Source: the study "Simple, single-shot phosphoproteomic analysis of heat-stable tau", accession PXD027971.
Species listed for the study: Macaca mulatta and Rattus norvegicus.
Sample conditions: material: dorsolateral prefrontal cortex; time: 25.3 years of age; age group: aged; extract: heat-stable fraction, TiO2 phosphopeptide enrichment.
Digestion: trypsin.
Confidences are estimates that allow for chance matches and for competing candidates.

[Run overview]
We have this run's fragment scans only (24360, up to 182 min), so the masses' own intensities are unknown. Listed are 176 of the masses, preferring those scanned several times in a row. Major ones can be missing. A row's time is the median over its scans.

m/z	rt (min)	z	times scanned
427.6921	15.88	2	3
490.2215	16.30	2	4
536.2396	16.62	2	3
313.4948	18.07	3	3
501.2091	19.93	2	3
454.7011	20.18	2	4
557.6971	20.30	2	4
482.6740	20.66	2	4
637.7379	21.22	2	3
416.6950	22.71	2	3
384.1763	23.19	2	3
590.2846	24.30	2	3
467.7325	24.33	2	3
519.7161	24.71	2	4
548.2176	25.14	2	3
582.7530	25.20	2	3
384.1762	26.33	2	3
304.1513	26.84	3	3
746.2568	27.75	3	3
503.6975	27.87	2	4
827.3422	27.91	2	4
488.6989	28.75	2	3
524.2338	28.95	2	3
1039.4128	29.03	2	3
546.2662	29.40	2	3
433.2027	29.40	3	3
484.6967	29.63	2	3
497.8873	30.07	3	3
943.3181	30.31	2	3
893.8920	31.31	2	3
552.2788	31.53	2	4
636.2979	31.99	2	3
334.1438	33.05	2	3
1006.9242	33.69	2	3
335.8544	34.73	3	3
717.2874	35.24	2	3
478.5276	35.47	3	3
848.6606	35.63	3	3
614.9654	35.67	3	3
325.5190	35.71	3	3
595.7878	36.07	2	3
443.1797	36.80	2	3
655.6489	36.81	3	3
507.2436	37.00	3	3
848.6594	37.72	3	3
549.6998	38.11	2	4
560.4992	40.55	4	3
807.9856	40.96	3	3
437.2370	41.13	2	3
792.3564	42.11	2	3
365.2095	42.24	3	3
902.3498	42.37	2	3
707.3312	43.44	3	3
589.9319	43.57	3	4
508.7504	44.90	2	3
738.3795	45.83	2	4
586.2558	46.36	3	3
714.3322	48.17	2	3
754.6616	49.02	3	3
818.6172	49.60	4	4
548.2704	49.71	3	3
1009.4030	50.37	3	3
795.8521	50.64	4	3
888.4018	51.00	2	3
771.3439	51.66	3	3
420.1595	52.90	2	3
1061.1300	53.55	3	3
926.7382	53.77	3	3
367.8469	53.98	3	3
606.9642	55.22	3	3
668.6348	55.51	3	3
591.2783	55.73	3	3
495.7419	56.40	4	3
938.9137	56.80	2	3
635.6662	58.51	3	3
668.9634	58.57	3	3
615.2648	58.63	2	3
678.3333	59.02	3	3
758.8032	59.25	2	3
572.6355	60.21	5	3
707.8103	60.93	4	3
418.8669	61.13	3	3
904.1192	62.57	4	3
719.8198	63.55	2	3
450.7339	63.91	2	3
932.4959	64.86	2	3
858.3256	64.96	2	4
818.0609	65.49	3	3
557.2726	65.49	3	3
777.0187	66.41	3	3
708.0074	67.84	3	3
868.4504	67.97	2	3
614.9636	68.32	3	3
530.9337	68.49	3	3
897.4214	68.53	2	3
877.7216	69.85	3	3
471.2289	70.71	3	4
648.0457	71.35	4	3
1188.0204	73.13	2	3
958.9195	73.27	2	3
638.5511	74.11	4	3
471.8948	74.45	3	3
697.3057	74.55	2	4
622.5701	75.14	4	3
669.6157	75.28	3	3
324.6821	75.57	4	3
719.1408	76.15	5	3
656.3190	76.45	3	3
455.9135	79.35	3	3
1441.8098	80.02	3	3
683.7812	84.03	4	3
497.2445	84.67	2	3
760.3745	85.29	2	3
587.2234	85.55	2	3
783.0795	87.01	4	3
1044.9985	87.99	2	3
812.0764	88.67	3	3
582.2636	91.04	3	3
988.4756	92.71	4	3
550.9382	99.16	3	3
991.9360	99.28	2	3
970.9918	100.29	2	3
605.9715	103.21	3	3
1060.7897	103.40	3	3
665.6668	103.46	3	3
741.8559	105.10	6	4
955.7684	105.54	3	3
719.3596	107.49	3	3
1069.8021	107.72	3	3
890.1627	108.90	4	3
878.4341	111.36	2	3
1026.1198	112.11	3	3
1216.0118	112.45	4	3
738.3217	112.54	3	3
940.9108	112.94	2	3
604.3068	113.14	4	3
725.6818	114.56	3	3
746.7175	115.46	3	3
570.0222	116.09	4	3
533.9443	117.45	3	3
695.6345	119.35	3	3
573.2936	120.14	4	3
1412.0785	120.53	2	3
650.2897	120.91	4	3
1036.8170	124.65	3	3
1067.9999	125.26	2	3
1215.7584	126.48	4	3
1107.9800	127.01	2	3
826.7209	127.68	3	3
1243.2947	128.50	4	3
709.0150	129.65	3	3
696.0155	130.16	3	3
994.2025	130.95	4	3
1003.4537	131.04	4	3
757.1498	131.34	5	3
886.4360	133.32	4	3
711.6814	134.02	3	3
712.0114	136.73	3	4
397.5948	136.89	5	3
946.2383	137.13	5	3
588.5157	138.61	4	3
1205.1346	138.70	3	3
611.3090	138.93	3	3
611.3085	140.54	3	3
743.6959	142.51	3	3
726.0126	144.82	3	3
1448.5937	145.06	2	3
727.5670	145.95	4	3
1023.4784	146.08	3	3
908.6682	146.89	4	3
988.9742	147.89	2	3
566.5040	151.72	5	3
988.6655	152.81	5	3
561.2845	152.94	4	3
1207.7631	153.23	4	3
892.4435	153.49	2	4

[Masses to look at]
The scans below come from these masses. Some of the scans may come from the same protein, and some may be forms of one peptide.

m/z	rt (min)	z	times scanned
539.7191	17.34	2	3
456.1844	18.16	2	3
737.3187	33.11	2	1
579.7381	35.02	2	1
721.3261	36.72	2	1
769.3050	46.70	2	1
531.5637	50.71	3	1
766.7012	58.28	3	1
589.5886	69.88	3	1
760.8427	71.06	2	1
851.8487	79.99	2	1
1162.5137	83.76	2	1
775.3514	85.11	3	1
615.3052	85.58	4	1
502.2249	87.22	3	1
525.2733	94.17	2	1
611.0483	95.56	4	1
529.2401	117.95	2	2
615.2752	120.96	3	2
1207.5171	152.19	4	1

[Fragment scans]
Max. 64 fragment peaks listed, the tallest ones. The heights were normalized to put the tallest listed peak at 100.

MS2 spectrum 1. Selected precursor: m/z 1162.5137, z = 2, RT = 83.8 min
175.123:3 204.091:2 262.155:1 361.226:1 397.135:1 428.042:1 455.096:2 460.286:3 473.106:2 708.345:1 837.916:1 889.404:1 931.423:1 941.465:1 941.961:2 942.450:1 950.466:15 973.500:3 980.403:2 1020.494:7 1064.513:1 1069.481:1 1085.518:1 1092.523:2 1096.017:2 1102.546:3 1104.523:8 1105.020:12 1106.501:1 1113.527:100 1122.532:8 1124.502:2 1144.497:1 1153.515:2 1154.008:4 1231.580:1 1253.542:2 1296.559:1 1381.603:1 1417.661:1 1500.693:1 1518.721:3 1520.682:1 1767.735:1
Peak assignments: y2 (262.155); y3 (361.226); y4 (460.286); b7-H3PO4 (708.345); y13++ (837.916); y15-H2O++ (941.465); y15-NH3++ (941.961); y15++ (950.466); y8 (973.500); y17-H3PO4++ (1020.494); y17++ (1069.481); y9-NH3 (1085.518); y9 (1102.546); precursor-H3PO4++ (1113.527); b10-H3PO4 (1124.502); precursor-H2O++ (1153.515); precursor-NH3++ (1154.008); y10 (1231.580); b11-H3PO4 (1253.542); b12-H3PO4 (1381.603); y11 (1417.661); y12-H2O (1500.693); y12 (1518.721)
ID: GEAS[+79.9663]PQRTWEEQQQEVVSR (confidence 0.90)
Protein: Drebrin-like protein (DBNL, A0A1D5QWS7)

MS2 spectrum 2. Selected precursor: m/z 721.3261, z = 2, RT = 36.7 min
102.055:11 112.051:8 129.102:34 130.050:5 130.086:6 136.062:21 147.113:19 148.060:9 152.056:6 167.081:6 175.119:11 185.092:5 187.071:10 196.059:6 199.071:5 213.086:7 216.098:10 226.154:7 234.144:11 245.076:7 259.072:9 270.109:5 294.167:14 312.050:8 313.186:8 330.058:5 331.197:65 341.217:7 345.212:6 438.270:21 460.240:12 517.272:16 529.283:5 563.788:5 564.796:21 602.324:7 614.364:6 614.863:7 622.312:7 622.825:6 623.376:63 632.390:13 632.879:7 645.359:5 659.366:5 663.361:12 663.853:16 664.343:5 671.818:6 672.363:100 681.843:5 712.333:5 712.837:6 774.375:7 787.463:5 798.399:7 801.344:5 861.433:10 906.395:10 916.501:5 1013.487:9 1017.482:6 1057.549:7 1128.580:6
Peak assignments: immonium E (102.055); y1-H2O (129.102); y1-NH3 (130.086); y1 (147.113); b2-NH3 (199.071); b2 (216.098); y2 (234.144); y3-H2O (313.186); y3 (331.197); y10-H3PO4++ (564.796); y6 (659.366); precursor-H2O++ (712.333); precursor-H2O++ isotope (712.837); y7 (787.463); y8 (916.501); b9-H3PO4 (1013.487); y10-H3PO4 (1128.580)
ID: TNT[+79.9663]EEKNTLPSK (confidence 0.90)
Protein: Thymosin beta (TMSB15B, H9FTB0)

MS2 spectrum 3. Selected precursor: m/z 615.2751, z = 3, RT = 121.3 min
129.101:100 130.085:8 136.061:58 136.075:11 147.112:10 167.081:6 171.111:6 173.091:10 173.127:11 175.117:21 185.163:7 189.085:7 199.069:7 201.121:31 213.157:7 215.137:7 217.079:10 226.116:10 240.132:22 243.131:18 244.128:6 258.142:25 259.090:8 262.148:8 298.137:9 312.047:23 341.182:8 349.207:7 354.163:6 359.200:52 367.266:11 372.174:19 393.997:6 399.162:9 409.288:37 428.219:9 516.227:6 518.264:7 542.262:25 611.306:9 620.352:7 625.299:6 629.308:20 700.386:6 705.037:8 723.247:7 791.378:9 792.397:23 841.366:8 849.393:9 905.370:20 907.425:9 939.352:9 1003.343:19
Peak assignments: y1 (175.117); b3-H2O (240.132); b3 (258.142); y2 (262.148); int LEE-H2O (354.163); y3 (359.200); int LEE (372.174); y4-H3PO4 (428.219); b5 (516.227); y5-H3PO4 (542.262); b6 (629.308); y14-H2O++ (841.366); y8-H3PO4 (905.370); y8-CH4SO (939.352); y8 (1003.343)
ID: SGLEELVLSEM[+15.9949]NS[+79.9663]PSR (confidence 0.99)
Protein: GRIP1-associated protein 1 (EGK_20479, A0A8J8YEX6)

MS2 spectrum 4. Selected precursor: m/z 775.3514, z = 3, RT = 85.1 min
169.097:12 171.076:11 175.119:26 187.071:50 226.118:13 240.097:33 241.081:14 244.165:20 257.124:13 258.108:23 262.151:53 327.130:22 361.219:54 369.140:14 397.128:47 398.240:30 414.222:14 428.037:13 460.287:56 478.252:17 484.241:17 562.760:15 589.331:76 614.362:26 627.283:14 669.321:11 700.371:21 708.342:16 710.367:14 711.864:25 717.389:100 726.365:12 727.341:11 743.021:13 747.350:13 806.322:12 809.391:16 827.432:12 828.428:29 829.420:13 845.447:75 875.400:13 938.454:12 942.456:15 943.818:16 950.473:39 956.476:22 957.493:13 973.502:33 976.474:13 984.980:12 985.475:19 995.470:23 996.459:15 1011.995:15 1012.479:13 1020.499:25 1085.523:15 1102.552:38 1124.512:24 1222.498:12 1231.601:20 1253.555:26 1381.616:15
The same neutral mass as scan 1, at another charge. Recurring here: that scan's y2, y3, y4, y8, y9, y10 and y15++.
Peak assignments: y1 (175.119); b2 (187.071); int PQ (226.118); b3-H2O (240.097); int QQ (257.124); b3 (258.108); y2 (262.151); b4-H3PO4 (327.130); y3 (361.219); y7-H2O++ (414.222); y4 (460.287); y8-H2O++ (478.252); b10-H3PO4++ (562.760); y5 (589.331); b11-H3PO4++ (627.283); b7-H3PO4 (708.342); y6 (717.389); b7 (806.322); b8-H3PO4 (809.391); y7-H2O (827.432); y7-NH3 (828.428); y7 (845.447); y15++ (950.473); y8-NH3 (956.476); y8 (973.502); y16-H3PO4++ (984.980); y16-H3PO4++ isotope (985.475); b9-H3PO4 (995.470); y17-H3PO4++ (1020.499); y9-NH3 (1085.523); y9 (1102.552); b10-H3PO4 (1124.512); b10 (1222.498); y10 (1231.601); b11-H3PO4 (1253.555); b12-H3PO4 (1381.616)
ID: GEAS[+79.9663]PQRTWEEQQQEVVSR (confidence 0.99)
Protein: Drebrin-like protein (DBNL, A0A1D5QWS7)

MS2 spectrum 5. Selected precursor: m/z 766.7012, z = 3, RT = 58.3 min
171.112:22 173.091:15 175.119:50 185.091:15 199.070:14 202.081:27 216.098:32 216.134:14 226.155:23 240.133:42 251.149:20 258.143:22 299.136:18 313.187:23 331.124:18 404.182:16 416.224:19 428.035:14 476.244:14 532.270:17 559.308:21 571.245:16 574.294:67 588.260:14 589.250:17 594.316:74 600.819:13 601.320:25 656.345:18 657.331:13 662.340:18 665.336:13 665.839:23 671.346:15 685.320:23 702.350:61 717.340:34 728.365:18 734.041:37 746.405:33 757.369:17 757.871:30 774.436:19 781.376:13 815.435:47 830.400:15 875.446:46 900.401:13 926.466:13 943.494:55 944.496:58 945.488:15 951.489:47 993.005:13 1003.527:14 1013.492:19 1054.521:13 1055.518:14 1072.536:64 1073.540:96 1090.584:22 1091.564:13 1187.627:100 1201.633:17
Against scan 2, this peptide measures about 856.44 Da heavier. Recurring here: that scan's b2. Shifted by that mass: that scan's y2 to 1090.584 (y9 here), y3 to 1187.627 (y10 here).
Peak assignments: b2-NH3 (199.070); b2 (216.098); y2-H2O (258.143); b3-H3PO4 (299.136); int PSK (313.187); y4 (532.270); y10++ (594.316); b6-H3PO4 (685.320); precursor-H3PO4+++ (734.041); y6 (746.405); y7 (875.446); b8-H3PO4 (900.401); y16++ (951.489); y17-H3PO4++ (993.005); b9-H3PO4 (1013.492); y9-NH3 (1073.540); y9 (1090.584); y10 (1187.627)
ID: TNT[+79.9663]EEKNTLPSKETIQQEK (confidence 0.80); alternatively TNTEEKNT[+79.9663]LPSKETIQQEK (confidence 0.10); alternatively T[+79.9663]NTEEKNTLPSKETIQQEK (confidence 0.05)
Same sequence; the site is what is uncertain.
Protein: Thymosin beta (TMSB15B, H9FTB0)
Further peaks fit a co-eluting peptide: SNEKEQLQGLNDR/2 at m/z 765.88, with y1 (175.119); b2 (202.081); b3 (331.124); y5 (574.294); b5 (588.260); y6 (702.350); y7 (815.435); y8 (943.494); y9 (1072.536)

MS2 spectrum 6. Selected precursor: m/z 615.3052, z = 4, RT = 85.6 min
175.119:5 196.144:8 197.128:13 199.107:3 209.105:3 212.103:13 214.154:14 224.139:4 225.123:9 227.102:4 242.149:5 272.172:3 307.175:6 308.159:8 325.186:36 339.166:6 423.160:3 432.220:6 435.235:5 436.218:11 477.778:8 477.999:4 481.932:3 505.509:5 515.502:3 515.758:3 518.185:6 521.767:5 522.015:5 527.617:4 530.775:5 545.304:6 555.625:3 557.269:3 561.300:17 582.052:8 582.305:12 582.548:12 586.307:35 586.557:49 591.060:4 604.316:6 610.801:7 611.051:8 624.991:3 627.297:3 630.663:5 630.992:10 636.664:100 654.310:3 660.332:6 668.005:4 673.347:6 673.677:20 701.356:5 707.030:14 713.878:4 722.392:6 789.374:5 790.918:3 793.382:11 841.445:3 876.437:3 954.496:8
Peak assignments: y1 (175.119); int PE-CO (199.107); a2 (214.154); b2-H2O (224.139); b2-NH3 (225.123); int PE (227.102); b2 (242.149); y2 (272.172); b3-H3PO4 (325.186); b3 (423.160); y9++ (477.778); y13+++ (481.932); y14+++ (527.617); y15+++ (561.300); y16+++ (604.316); precursor-H2O++++ (610.801); precursor-NH3++++ (611.051); y17+++ (636.664); y13-NH3++ (713.878); y13++ (722.392); y14++ (790.918); y15++ (841.445); y17++ (954.496)
ID: QLT[+79.9663]QPETHFGREPAATVSRPR (confidence 0.99)
Protein: Drebrin-like protein (DBNL, A0A1D5QWS7)

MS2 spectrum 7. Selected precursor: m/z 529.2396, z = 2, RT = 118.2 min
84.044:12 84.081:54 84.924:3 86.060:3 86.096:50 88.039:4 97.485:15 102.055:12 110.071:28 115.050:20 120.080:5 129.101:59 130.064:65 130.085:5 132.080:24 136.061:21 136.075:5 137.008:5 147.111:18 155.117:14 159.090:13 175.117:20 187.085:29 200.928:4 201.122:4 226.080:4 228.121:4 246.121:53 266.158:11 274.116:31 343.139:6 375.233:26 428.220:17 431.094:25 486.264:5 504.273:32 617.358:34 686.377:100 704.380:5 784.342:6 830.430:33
Peak assignments: immonium E-H2O (84.044); immonium L/I (86.096); immonium E (102.055); immonium W (159.090); y1 (175.117); int SL (201.122); a2 (246.121); b2 (274.116); b3-H3PO4 (343.139); y3 (375.233); y4-H2O (486.264); y4 (504.273); y5 (617.358); y6-H3PO4 (686.377)
ID: SWS[+79.9663]LESLR (confidence 0.99)
Protein: Rho guanine nucleotide exchange factor 4 (ARHGEF4, A0A5F8AKB4)

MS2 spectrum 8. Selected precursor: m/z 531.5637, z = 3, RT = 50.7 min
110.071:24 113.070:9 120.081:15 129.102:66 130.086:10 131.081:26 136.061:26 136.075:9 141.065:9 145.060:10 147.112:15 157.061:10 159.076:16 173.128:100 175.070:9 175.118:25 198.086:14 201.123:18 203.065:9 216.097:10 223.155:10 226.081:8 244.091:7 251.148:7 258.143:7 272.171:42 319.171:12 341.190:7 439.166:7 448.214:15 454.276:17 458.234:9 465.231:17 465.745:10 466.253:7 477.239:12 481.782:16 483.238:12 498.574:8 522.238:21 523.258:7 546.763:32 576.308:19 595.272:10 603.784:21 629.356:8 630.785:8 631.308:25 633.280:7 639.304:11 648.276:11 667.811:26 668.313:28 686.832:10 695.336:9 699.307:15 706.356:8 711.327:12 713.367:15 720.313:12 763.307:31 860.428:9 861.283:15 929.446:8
Peak assignments: immonium H (110.071); immonium F (120.081); a2 (131.081); immonium Y (136.075); b2-H2O (141.065); b2 (159.076); y1 (175.118); b3-H2O (198.086); b3 (216.097); y3 (319.171); y4 (448.214); y8-H3PO4++ (465.231); y9-H3PO4++ (546.763); y5 (576.308); y10-H3PO4++ (603.784); y11-H3PO4++ (639.304); y12-H3PO4++ (667.811); y12-H3PO4++ isotope (668.313); y13-H3PO4++ (711.327); y6 (713.367); y7 (860.428); b8-NH3 (861.283)
ID: ASGANYS[+79.9663]FHKESGR as its M+2 isotope (confidence 0.98)
Protein: Drebrin-like protein (DBNL, A0A1D5QWS7)

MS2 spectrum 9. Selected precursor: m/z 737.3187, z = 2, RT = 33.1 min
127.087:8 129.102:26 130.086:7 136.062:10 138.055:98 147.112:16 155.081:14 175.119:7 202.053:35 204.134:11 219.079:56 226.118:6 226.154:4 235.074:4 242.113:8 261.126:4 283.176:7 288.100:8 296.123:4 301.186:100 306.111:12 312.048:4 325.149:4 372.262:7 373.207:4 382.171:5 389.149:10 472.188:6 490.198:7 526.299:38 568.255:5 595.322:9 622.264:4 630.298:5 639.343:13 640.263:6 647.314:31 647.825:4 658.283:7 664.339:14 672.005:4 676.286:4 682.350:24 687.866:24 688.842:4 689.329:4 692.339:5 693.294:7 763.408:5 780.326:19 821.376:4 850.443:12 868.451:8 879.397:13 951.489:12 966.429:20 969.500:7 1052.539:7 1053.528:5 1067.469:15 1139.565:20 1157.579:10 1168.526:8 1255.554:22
Peak assignments: y1-H2O (129.102); y1-NH3 (130.086); y1 (147.112); b2-CH4SO (155.081); y2 (204.134); b2 (219.079); int PQ (226.118); int M[+15.9949]S (235.074); b3-CH4SO (242.113); y3-H2O (283.176); b3-H2O (288.100); y3 (301.186); b3 (306.111); b4-H2O (389.149); b5-H2O (490.198); y5 (526.299); y6-H3PO4 (595.322); y7-H3PO4 (682.350); y6 (693.294); y7 (780.326); y9-H3PO4 (868.451); y8 (879.397); y9 (966.429); y10-H3PO4 (969.500); y10 (1067.469); y12-H3PO4 (1157.579); y11 (1168.526); y12 (1255.554)
ID: AM[+15.9949]STTSVSS[+79.9663]PQPGK (confidence 0.99)
Protein: Drebrin-like protein (DBNL, A0A1D5QWS7)

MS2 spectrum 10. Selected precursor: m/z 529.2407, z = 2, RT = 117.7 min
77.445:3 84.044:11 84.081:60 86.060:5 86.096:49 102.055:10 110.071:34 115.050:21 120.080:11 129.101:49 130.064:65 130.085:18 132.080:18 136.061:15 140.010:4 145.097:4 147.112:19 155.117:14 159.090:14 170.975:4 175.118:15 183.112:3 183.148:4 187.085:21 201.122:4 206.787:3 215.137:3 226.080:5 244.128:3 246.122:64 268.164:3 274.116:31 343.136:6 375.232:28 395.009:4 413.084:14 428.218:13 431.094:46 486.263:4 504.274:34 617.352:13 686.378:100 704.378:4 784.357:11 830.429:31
The same precursor as scan 7. Shared peaks include that scan's b2, y1, y3, y4 and y5.
Peak assignments: immonium E-H2O (84.044); immonium L/I (86.096); immonium E (102.055); immonium W (159.090); y1 (175.118); int SL-H2O (183.112); int SL (201.122); y4-NH3++ (244.128); a2 (246.122); b2 (274.116); b3-H3PO4 (343.136); y3 (375.232); y4-H2O (486.263); y4 (504.274); y5 (617.352); y6-H3PO4 (686.378); y6 (784.357)
ID: SWS[+79.9663]LESLR (confidence 0.99)
Protein: Rho guanine nucleotide exchange factor 4 (ARHGEF4, A0A5F8AKB4)

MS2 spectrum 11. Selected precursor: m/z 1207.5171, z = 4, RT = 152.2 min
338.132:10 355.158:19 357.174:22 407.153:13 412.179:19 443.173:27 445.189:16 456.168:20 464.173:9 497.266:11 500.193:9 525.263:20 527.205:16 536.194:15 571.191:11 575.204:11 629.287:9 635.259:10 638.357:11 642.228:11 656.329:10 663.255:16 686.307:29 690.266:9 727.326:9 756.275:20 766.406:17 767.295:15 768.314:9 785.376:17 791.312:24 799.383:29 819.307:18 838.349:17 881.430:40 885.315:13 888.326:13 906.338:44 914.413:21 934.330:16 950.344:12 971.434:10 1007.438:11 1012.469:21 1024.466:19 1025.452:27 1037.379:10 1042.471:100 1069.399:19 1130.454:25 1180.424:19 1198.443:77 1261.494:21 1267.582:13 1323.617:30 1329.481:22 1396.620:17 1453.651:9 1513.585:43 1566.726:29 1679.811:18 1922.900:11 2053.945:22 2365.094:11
Peak assignments: nothing assigned
ID: not identified

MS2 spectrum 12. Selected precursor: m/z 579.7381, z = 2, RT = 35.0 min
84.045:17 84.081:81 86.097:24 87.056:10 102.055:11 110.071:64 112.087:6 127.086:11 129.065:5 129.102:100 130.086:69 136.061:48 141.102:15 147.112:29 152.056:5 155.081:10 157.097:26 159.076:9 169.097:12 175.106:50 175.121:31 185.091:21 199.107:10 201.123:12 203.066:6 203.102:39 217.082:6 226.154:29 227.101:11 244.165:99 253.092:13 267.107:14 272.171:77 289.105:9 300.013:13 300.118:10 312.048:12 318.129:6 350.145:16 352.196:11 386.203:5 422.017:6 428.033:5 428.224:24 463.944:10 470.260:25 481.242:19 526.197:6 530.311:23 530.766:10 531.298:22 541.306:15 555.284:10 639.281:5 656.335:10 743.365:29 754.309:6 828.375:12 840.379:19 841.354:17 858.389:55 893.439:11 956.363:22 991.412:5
Peak assignments: immonium L/I (86.097); immonium R-NH3 (112.087); a2 (175.106); y1 (175.121); b2-H2O (185.091); b2 (203.102); y2 (272.171); b3-H2O (300.118); b3 (318.129); y4-H3PO4 (428.224); y4 (526.197); y5-H3PO4 (541.306); y5 (639.281); y6-H3PO4 (656.335); y7-H3PO4 (743.365); y6 (754.309); y7 (841.354); y8-H3PO4 (858.389); y8 (956.363)
ID: TTDSDLSS[+79.9663]PR (confidence 0.85); alternatively TTDSDLS[+79.9663]SPR (confidence 0.10)
Same sequence; the site is what is uncertain.
Protein: BUD13 homolog (EGK_06923, G7NC41)

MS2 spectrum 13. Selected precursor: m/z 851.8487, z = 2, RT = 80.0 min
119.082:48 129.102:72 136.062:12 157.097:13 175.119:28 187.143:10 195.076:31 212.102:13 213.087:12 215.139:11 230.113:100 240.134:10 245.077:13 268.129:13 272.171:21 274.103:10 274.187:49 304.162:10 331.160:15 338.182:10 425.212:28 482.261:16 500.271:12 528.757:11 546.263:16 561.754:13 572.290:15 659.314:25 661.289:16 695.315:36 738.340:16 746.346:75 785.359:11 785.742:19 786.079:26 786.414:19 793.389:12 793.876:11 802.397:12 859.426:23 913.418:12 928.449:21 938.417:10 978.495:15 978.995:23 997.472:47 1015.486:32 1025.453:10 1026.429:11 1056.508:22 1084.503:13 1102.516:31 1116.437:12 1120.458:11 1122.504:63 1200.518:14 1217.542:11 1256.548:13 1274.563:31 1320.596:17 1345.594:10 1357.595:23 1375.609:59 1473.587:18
Peak assignments: y1 (175.119); b2-H2O (212.102); b2-NH3 (213.087); b2 (230.113); int TGD (274.103); b3 (331.160); y2 (338.182); y3 (425.212); y5 (659.314); y6 (746.346); y7 (859.426); y8-H3PO4 (928.449); y9-H3PO4 (1015.486); y8 (1026.429); y10-H3PO4 (1102.516); y11-H3PO4 (1217.542); y12-H3PO4 (1274.563); y13-H3PO4 (1375.609); y13 (1473.587)
ID: TQTGDSSS[+79.9663]ISSFSYR (confidence 0.99)
Protein: GRIP1-associated protein 1 (EGK_20479, A0A8J8YEX6)

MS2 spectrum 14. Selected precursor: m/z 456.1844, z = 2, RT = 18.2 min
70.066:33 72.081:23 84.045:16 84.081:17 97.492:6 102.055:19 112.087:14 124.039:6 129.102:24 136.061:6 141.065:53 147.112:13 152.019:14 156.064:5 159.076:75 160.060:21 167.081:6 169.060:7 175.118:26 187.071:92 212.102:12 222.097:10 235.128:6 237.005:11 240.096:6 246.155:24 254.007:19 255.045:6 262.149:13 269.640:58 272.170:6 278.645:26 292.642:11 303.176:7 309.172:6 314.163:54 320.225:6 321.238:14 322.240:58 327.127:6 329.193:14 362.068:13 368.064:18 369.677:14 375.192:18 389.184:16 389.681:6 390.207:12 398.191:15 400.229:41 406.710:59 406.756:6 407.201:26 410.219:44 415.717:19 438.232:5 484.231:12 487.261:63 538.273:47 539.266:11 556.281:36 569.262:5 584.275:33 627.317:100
Peak assignments: immonium P (70.066); immonium E-H2O (84.045); immonium E (102.055); immonium R-NH3 (112.087); a2 (159.076); b2-H2O (169.060); y1 (175.118); b2 (187.071); y4-H2O++ (235.128); b3-H2O (240.096); y2 (262.149); y5-H3PO4++ (278.645); y6-H3PO4++ (314.163); b4-H3PO4 (327.127); y3 (390.207); y4 (487.261); y5-H3PO4 (556.281); y6-H3PO4 (627.317)
ID: GEAS[+79.9663]PQSR (confidence 0.99)
Protein: a variant or close relative of Drebrin-like protein (DBNL, A0A1D5QWS7)

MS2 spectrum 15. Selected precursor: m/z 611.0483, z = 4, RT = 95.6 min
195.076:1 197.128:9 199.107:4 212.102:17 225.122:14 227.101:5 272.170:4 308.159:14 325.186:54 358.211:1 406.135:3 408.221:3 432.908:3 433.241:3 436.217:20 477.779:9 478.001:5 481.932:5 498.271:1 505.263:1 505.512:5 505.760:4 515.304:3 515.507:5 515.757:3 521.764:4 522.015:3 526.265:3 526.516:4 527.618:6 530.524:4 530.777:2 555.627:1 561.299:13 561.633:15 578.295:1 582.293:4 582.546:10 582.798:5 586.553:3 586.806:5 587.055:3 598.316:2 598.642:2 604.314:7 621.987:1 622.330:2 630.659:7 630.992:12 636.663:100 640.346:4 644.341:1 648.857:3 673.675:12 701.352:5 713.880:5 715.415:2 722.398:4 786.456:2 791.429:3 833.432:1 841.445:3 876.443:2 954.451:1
Relative to scan 6, the neutral mass is about 17.03 Da lighter. Shared peaks include scan 6's y9++, y13++, y13+++, y14+++, y15++, y15+++, y16+++ and y17+++. Shifted by that mass: that scan's b2 to 225.122, b3 to 406.135.
Peak assignments: a2 (197.128); int PE-CO (199.107); b2 (225.122); int PE (227.101); y2 (272.170); b3-H3PO4 (308.159); y6++ (358.211); b3 (406.135); y12+++ (432.908); y12+++ isotope (433.241); b4-H3PO4 (436.217); y9++ (477.779); y13+++ (481.932); y4-NH3 (498.271); y4 (515.304); y14+++ (527.618); y15+++ (561.299); y15+++ isotope (561.633); precursor-H3PO4++++ (586.553); precursor-H3PO4++++ isotope (586.806); precursor-H3PO4++++ 2nd isotope (587.055); y16+++ (604.314); y17+++ (636.663); y12-NH3++ (640.346); y12++ (648.857); y13-NH3++ (713.880); y6 (715.415); y13++ (722.398); y7 (786.456); y15++ (841.445)
ID: [-17.0265]-QLT[+79.9663]QPETHFGREPAATVSRPR (confidence 0.99)
Protein: Drebrin-like protein (DBNL, A0A1D5QWS7)

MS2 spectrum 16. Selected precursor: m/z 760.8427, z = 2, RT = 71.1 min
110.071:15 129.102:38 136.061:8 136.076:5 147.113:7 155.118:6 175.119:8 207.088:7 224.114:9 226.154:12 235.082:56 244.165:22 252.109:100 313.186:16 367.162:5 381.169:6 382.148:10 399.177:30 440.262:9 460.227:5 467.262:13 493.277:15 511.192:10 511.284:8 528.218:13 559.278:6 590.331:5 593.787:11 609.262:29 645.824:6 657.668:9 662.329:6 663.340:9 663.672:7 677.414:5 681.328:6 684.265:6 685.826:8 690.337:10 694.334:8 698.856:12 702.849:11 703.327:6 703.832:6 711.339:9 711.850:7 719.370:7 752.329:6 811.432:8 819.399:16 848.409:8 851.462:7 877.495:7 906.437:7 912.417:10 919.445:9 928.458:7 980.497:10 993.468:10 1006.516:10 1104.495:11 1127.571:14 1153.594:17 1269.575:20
Peak assignments: immonium H (110.071); y1-H2O (129.102); y1 (147.113); a2 (224.114); y2-H2O (226.154); b2-NH3 (235.082); y2 (244.165); b2 (252.109); y3-H3PO4 (313.186); b3-H2O (381.169); b3-NH3 (382.148); b3 (399.177); b4-NH3 (511.192); y5-H3PO4 (511.284); b4 (528.218); y5 (609.262); b6-H2O (684.265); precursor-H3PO4++ (711.850); precursor-NH3++ (752.329); y7 (819.399); y8 (906.437); b8 (912.417); y9 (993.468); y10-H2O (1104.495); y11 (1269.575)
ID: NHFESSPLPTS[+79.9663]PK (confidence 0.95)
Protein: Potassium voltage-gated channel subfamily B member 1 (KCNB1, F7HS63)

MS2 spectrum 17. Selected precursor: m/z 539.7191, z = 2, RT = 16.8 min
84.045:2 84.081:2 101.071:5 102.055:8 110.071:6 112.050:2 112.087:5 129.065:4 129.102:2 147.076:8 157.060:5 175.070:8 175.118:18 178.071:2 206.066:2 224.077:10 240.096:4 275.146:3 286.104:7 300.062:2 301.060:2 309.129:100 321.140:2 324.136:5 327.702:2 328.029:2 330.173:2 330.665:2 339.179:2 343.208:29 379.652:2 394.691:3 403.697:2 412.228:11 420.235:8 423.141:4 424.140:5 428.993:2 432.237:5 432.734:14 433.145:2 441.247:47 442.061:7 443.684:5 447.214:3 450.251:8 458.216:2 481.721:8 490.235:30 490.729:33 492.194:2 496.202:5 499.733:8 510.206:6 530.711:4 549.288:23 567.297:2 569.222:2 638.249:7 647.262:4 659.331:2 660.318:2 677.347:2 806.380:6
Peak assignments: immonium E-H2O (84.045); immonium Q (101.071); immonium E (102.055); immonium H (110.071); immonium R-NH3 (112.087); a2 (147.076); b2-H2O (157.060); b2 (175.070); y1 (175.118); y5-H3PO4++ (275.146); b3-H2O (286.104); y5++ (324.136); y6-H3PO4++ (339.179); y3 (343.208); y6-NH3++ (379.652); y7-H3PO4++ (403.697); y4-H3PO4 (412.228); y7-H2O++ (443.684); y8-H3PO4++ (447.214); precursor-H3PO4++ (490.729); y4-H2O (492.194); y8++ (496.202); y4 (510.206); precursor-H2O++ (530.711); y5-H3PO4 (549.288); b6-H3PO4 (638.249); y5 (647.262); y6-H3PO4 (677.347); y7-H3PO4 (806.380)
ID: SSEQHS[+79.9663]PAR (confidence 0.99)
Protein: Coiled-coil domain containing 92 (CCDC92, A0A5F7ZQS1)

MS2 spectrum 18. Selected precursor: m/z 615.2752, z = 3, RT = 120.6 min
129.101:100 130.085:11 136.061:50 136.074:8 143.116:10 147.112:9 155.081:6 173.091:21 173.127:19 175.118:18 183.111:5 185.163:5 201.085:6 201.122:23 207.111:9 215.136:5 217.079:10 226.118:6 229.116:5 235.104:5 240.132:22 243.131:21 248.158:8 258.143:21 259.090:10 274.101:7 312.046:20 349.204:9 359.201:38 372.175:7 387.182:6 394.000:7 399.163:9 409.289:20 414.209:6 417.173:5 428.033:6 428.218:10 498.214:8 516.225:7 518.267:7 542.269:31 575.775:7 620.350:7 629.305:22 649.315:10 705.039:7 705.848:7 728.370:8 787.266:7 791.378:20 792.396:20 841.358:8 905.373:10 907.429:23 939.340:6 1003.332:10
Same precursor as scan 3. The peaks in common include scan 3's b3, b5, b6, y1, y3 and y8.
Peak assignments: y1 (175.118); b3-H2O (240.132); b3 (258.143); y3 (359.201); int LEE (372.175); b4 (387.182); y4-H3PO4 (428.218); b5-H2O (498.214); b5 (516.225); y5-H3PO4 (542.269); b6 (629.305); b7 (728.370); y6 (787.266); y14-H2O++ (841.358); y8-H3PO4 (905.373); y8-CH4SO (939.340); y8 (1003.332)
ID: SGLEELVLSEM[+15.9949]NS[+79.9663]PSR (confidence 0.98)
Protein: GRIP1-associated protein 1 (EGK_20479, A0A8J8YEX6)
Further peaks fit a co-eluting peptide: EAFSLFDKDGDGTITTK/3 at m/z 615.63, with y1 (147.112); b2 (201.085); y2 (248.158); y3 (349.204); y6 (620.350); y8 (792.396); y9 (907.429)

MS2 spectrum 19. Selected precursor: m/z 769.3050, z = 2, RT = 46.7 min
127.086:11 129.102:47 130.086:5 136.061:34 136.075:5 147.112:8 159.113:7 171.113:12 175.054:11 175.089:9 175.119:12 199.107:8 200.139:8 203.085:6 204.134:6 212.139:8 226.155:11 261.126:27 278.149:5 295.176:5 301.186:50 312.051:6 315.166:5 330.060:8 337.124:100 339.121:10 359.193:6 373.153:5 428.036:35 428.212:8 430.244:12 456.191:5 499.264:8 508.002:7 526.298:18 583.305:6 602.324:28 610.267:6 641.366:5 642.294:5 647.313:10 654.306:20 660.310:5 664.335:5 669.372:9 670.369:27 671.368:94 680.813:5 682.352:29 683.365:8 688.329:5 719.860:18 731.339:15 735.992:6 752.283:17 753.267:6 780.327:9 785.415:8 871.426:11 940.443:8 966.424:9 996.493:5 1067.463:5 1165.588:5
Peak assignments: y1-H2O (129.102); y1-NH3 (130.086); y1 (147.112); a2 (175.089); b2 (203.085); y2 (204.134); y3 (301.186); b4-H3PO4 (373.153); y5 (526.298); y7-H3PO4 (682.352); y7 (780.327); y9 (966.424)
ID: AMS[+79.9663]TTSVSS[+79.9663]PQPGK (confidence 0.40); alternatively AMST[+79.9663]TSVSS[+79.9663]PQPGK (confidence 0.25); alternatively AMS[+79.9663]TTSVS[+79.9663]SPQPGK (confidence 0.10); alternatively AMST[+79.9663]TSVS[+79.9663]SPQPGK (confidence 0.10)
Same sequence; the site is what is uncertain.
Protein: Drebrin-like protein (DBNL, A0A1D5QWS7)

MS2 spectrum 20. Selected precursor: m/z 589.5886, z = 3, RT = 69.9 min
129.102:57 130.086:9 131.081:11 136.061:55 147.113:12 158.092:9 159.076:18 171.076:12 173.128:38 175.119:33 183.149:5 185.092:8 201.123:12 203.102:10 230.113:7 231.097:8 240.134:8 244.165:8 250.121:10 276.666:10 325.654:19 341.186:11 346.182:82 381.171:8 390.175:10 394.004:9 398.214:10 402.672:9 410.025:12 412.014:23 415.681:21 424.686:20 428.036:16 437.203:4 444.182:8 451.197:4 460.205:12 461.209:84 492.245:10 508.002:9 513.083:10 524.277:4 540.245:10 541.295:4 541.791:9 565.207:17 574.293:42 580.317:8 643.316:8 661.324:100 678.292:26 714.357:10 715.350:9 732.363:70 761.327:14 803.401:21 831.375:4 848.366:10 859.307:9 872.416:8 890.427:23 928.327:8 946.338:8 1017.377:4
Peak assignments: int SA-CO (131.081); y1-NH3 (158.092); int SA (159.076); int SI-CO (173.128); y1 (175.119); int SI (201.123); int SAA (230.113); y3 (346.182); b7-H3PO4++ (390.175); b4-H3PO4 (398.214); y9-NH3++ (437.203); y4-NH3 (444.182); y4 (461.209); b5-H3PO4 (565.207); y5 (574.293); y6-H2O (643.316); y6 (661.324); b6-H3PO4 (678.292); y7-H2O (714.357); y7 (732.363); y8 (803.401); b7-H2O (859.307); y9-H2O (872.416); y9 (890.427); b8-H2O (946.338); b9-H2O (1017.377)
ID: S[+79.9663]RTAS[+79.9663]LTSAASIDGNR (confidence 0.55); alternatively SRT[+79.9663]AS[+79.9663]LTSAASIDGNR (confidence 0.40)
Same sequence; the site is what is uncertain.
Protein: Protein NDRG2 (NDRG2, A0A1D5R6P8)

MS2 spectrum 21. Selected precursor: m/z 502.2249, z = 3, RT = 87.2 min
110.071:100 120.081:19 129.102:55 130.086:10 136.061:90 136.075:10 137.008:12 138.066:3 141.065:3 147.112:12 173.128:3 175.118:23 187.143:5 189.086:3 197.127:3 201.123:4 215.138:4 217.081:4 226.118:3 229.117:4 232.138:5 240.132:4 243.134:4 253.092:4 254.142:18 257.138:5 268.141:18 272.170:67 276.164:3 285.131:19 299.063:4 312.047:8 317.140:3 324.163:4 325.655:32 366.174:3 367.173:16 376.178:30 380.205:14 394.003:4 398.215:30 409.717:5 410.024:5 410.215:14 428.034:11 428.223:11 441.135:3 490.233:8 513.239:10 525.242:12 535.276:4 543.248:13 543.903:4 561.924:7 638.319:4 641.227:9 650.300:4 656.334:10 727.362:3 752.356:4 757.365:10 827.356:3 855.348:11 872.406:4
Peak assignments: immonium H (110.071); immonium F (120.081); y1 (175.118); int TL-CO (187.143); int DT-CO (189.086); int TL-H2O (197.127); int LD-CO (201.123); int TL (215.138); int DT (217.081); int LD (229.117); int HD (253.092); a2 (257.138); b4++ (268.141); y2 (272.170); b2 (285.131); b5++ (325.655); int LHD (366.174); b6-H2O++ (367.173); b6++ (376.178); b3-H2O (380.205); b3 (398.215); y4-H3PO4 (428.223); b8++ (490.233); int FLHD (513.239); b4 (535.276); y5-H3PO4 (543.248); y5 (641.227); b5 (650.300); y6-H3PO4 (656.334); y7 (855.348); y8-H3PO4 (872.406)
ID: HFLHDTLDSS[+79.9663]PR (confidence 0.85); alternatively HFLHDTLDS[+79.9663]SPR (confidence 0.10)
Same sequence; the site is what is uncertain.
Protein: BUD13 homolog (EGK_06923, G7NC41)

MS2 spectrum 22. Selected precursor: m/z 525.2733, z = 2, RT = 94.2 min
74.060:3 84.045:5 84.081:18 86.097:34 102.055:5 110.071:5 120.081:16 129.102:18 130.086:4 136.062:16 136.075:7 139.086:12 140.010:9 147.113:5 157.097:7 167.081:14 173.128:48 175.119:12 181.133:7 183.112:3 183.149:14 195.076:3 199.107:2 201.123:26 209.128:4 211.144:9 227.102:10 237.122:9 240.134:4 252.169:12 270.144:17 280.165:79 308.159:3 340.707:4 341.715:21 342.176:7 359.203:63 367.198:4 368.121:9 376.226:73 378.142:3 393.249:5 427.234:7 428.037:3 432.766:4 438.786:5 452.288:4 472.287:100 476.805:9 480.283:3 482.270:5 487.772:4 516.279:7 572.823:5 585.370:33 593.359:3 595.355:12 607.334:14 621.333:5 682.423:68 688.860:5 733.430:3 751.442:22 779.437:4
Peak assignments: immonium L/I (86.097); a2 (173.128); y1 (175.119); b2-H2O (183.112); int PI-CO (183.149); b2 (201.123); int PI (211.144); b3-H3PO4 (270.144); y6++ (341.715); y3-NH3 (342.176); y3 (359.203); b4-H3PO4 (367.198); b3 (368.121); y7-H3PO4++ (376.226); int LS[+79.9663]P (378.142); y8-H3PO4++ (432.766); y4 (472.287); b5-H3PO4 (480.283); y5 (585.370); b6-H3PO4 (593.359); y6 (682.423); y7-H3PO4 (751.442)
ID: SLS[+79.9663]PILPSR (confidence 0.99)
Protein: Rho/Rac guanine nucleotide exchange factor 18 (ARHGEF18, A0A5F8ARC2)

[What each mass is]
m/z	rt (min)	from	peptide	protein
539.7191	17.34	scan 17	SSEQHS[+79.9663]PAR	CCDC92
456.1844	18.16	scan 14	GEAS[+79.9663]PQSR	a variant or close relative of DBNL
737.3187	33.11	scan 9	AM[+15.9949]STTSVSS[+79.9663]PQPGK	DBNL
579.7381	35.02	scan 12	TTDSDLSS[+79.9663]PR (site uncertain)	BUD13 homolog (G7NC41)
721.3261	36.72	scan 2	TNT[+79.9663]EEKNTLPSK	TMSB15B
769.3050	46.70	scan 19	AMS[+79.9663]TTSVSS[+79.9663]PQPGK (site uncertain)	DBNL
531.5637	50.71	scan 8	ASGANYS[+79.9663]FHKESGR as its M+2 isotope	DBNL
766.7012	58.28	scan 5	TNT[+79.9663]EEKNTLPSKETIQQEK (site uncertain)	TMSB15B
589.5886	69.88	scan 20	S[+79.9663]RTAS[+79.9663]LTSAASIDGNR (site uncertain)	NDRG2
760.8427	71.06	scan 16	NHFESSPLPTS[+79.9663]PK	KCNB1
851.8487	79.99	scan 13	TQTGDSSS[+79.9663]ISSFSYR	GRIP1-associated protein 1 (A0A8J8YEX6)
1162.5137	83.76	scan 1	GEAS[+79.9663]PQRTWEEQQQEVVSR	DBNL
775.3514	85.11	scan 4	GEAS[+79.9663]PQRTWEEQQQEVVSR	DBNL
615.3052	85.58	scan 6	QLT[+79.9663]QPETHFGREPAATVSRPR	DBNL
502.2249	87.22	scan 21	HFLHDTLDSS[+79.9663]PR (site uncertain)	BUD13 homolog (G7NC41)
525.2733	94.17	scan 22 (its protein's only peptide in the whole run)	SLS[+79.9663]PILPSR	ARHGEF18 (rests on one peptide)
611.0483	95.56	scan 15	[-17.0265]-QLT[+79.9663]QPETHFGREPAATVSRPR	DBNL
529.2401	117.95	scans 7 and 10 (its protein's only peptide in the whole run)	SWS[+79.9663]LESLR	ARHGEF4 (rests on one peptide)
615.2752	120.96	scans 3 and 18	SGLEELVLSEM[+15.9949]NS[+79.9663]PSR	GRIP1-associated protein 1 (A0A8J8YEX6)
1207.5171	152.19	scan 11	unassigned	-

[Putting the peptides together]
- Scans 1, 4, 6, 8, 9, 14, 15 and 19: 5 peptides of Drebrin-like protein (DBNL, A0A1D5QWS7) or of its close relatives.
- Scans 2 and 5: 2 peptides of Thymosin beta (TMSB15B, H9FTB0). These scans cover residues 21-39 of its 45 residues.
- Scans 3, 13 and 18: 2 peptides of GRIP1-associated protein 1 (EGK_20479, A0A8J8YEX6). These scans cover residues 643-673 of its 841 residues.
- Scans 12 and 21: 2 peptides of BUD13 homolog (EGK_06923, G7NC41). These scans cover residues 222-233 and 443-452 of its 710 residues.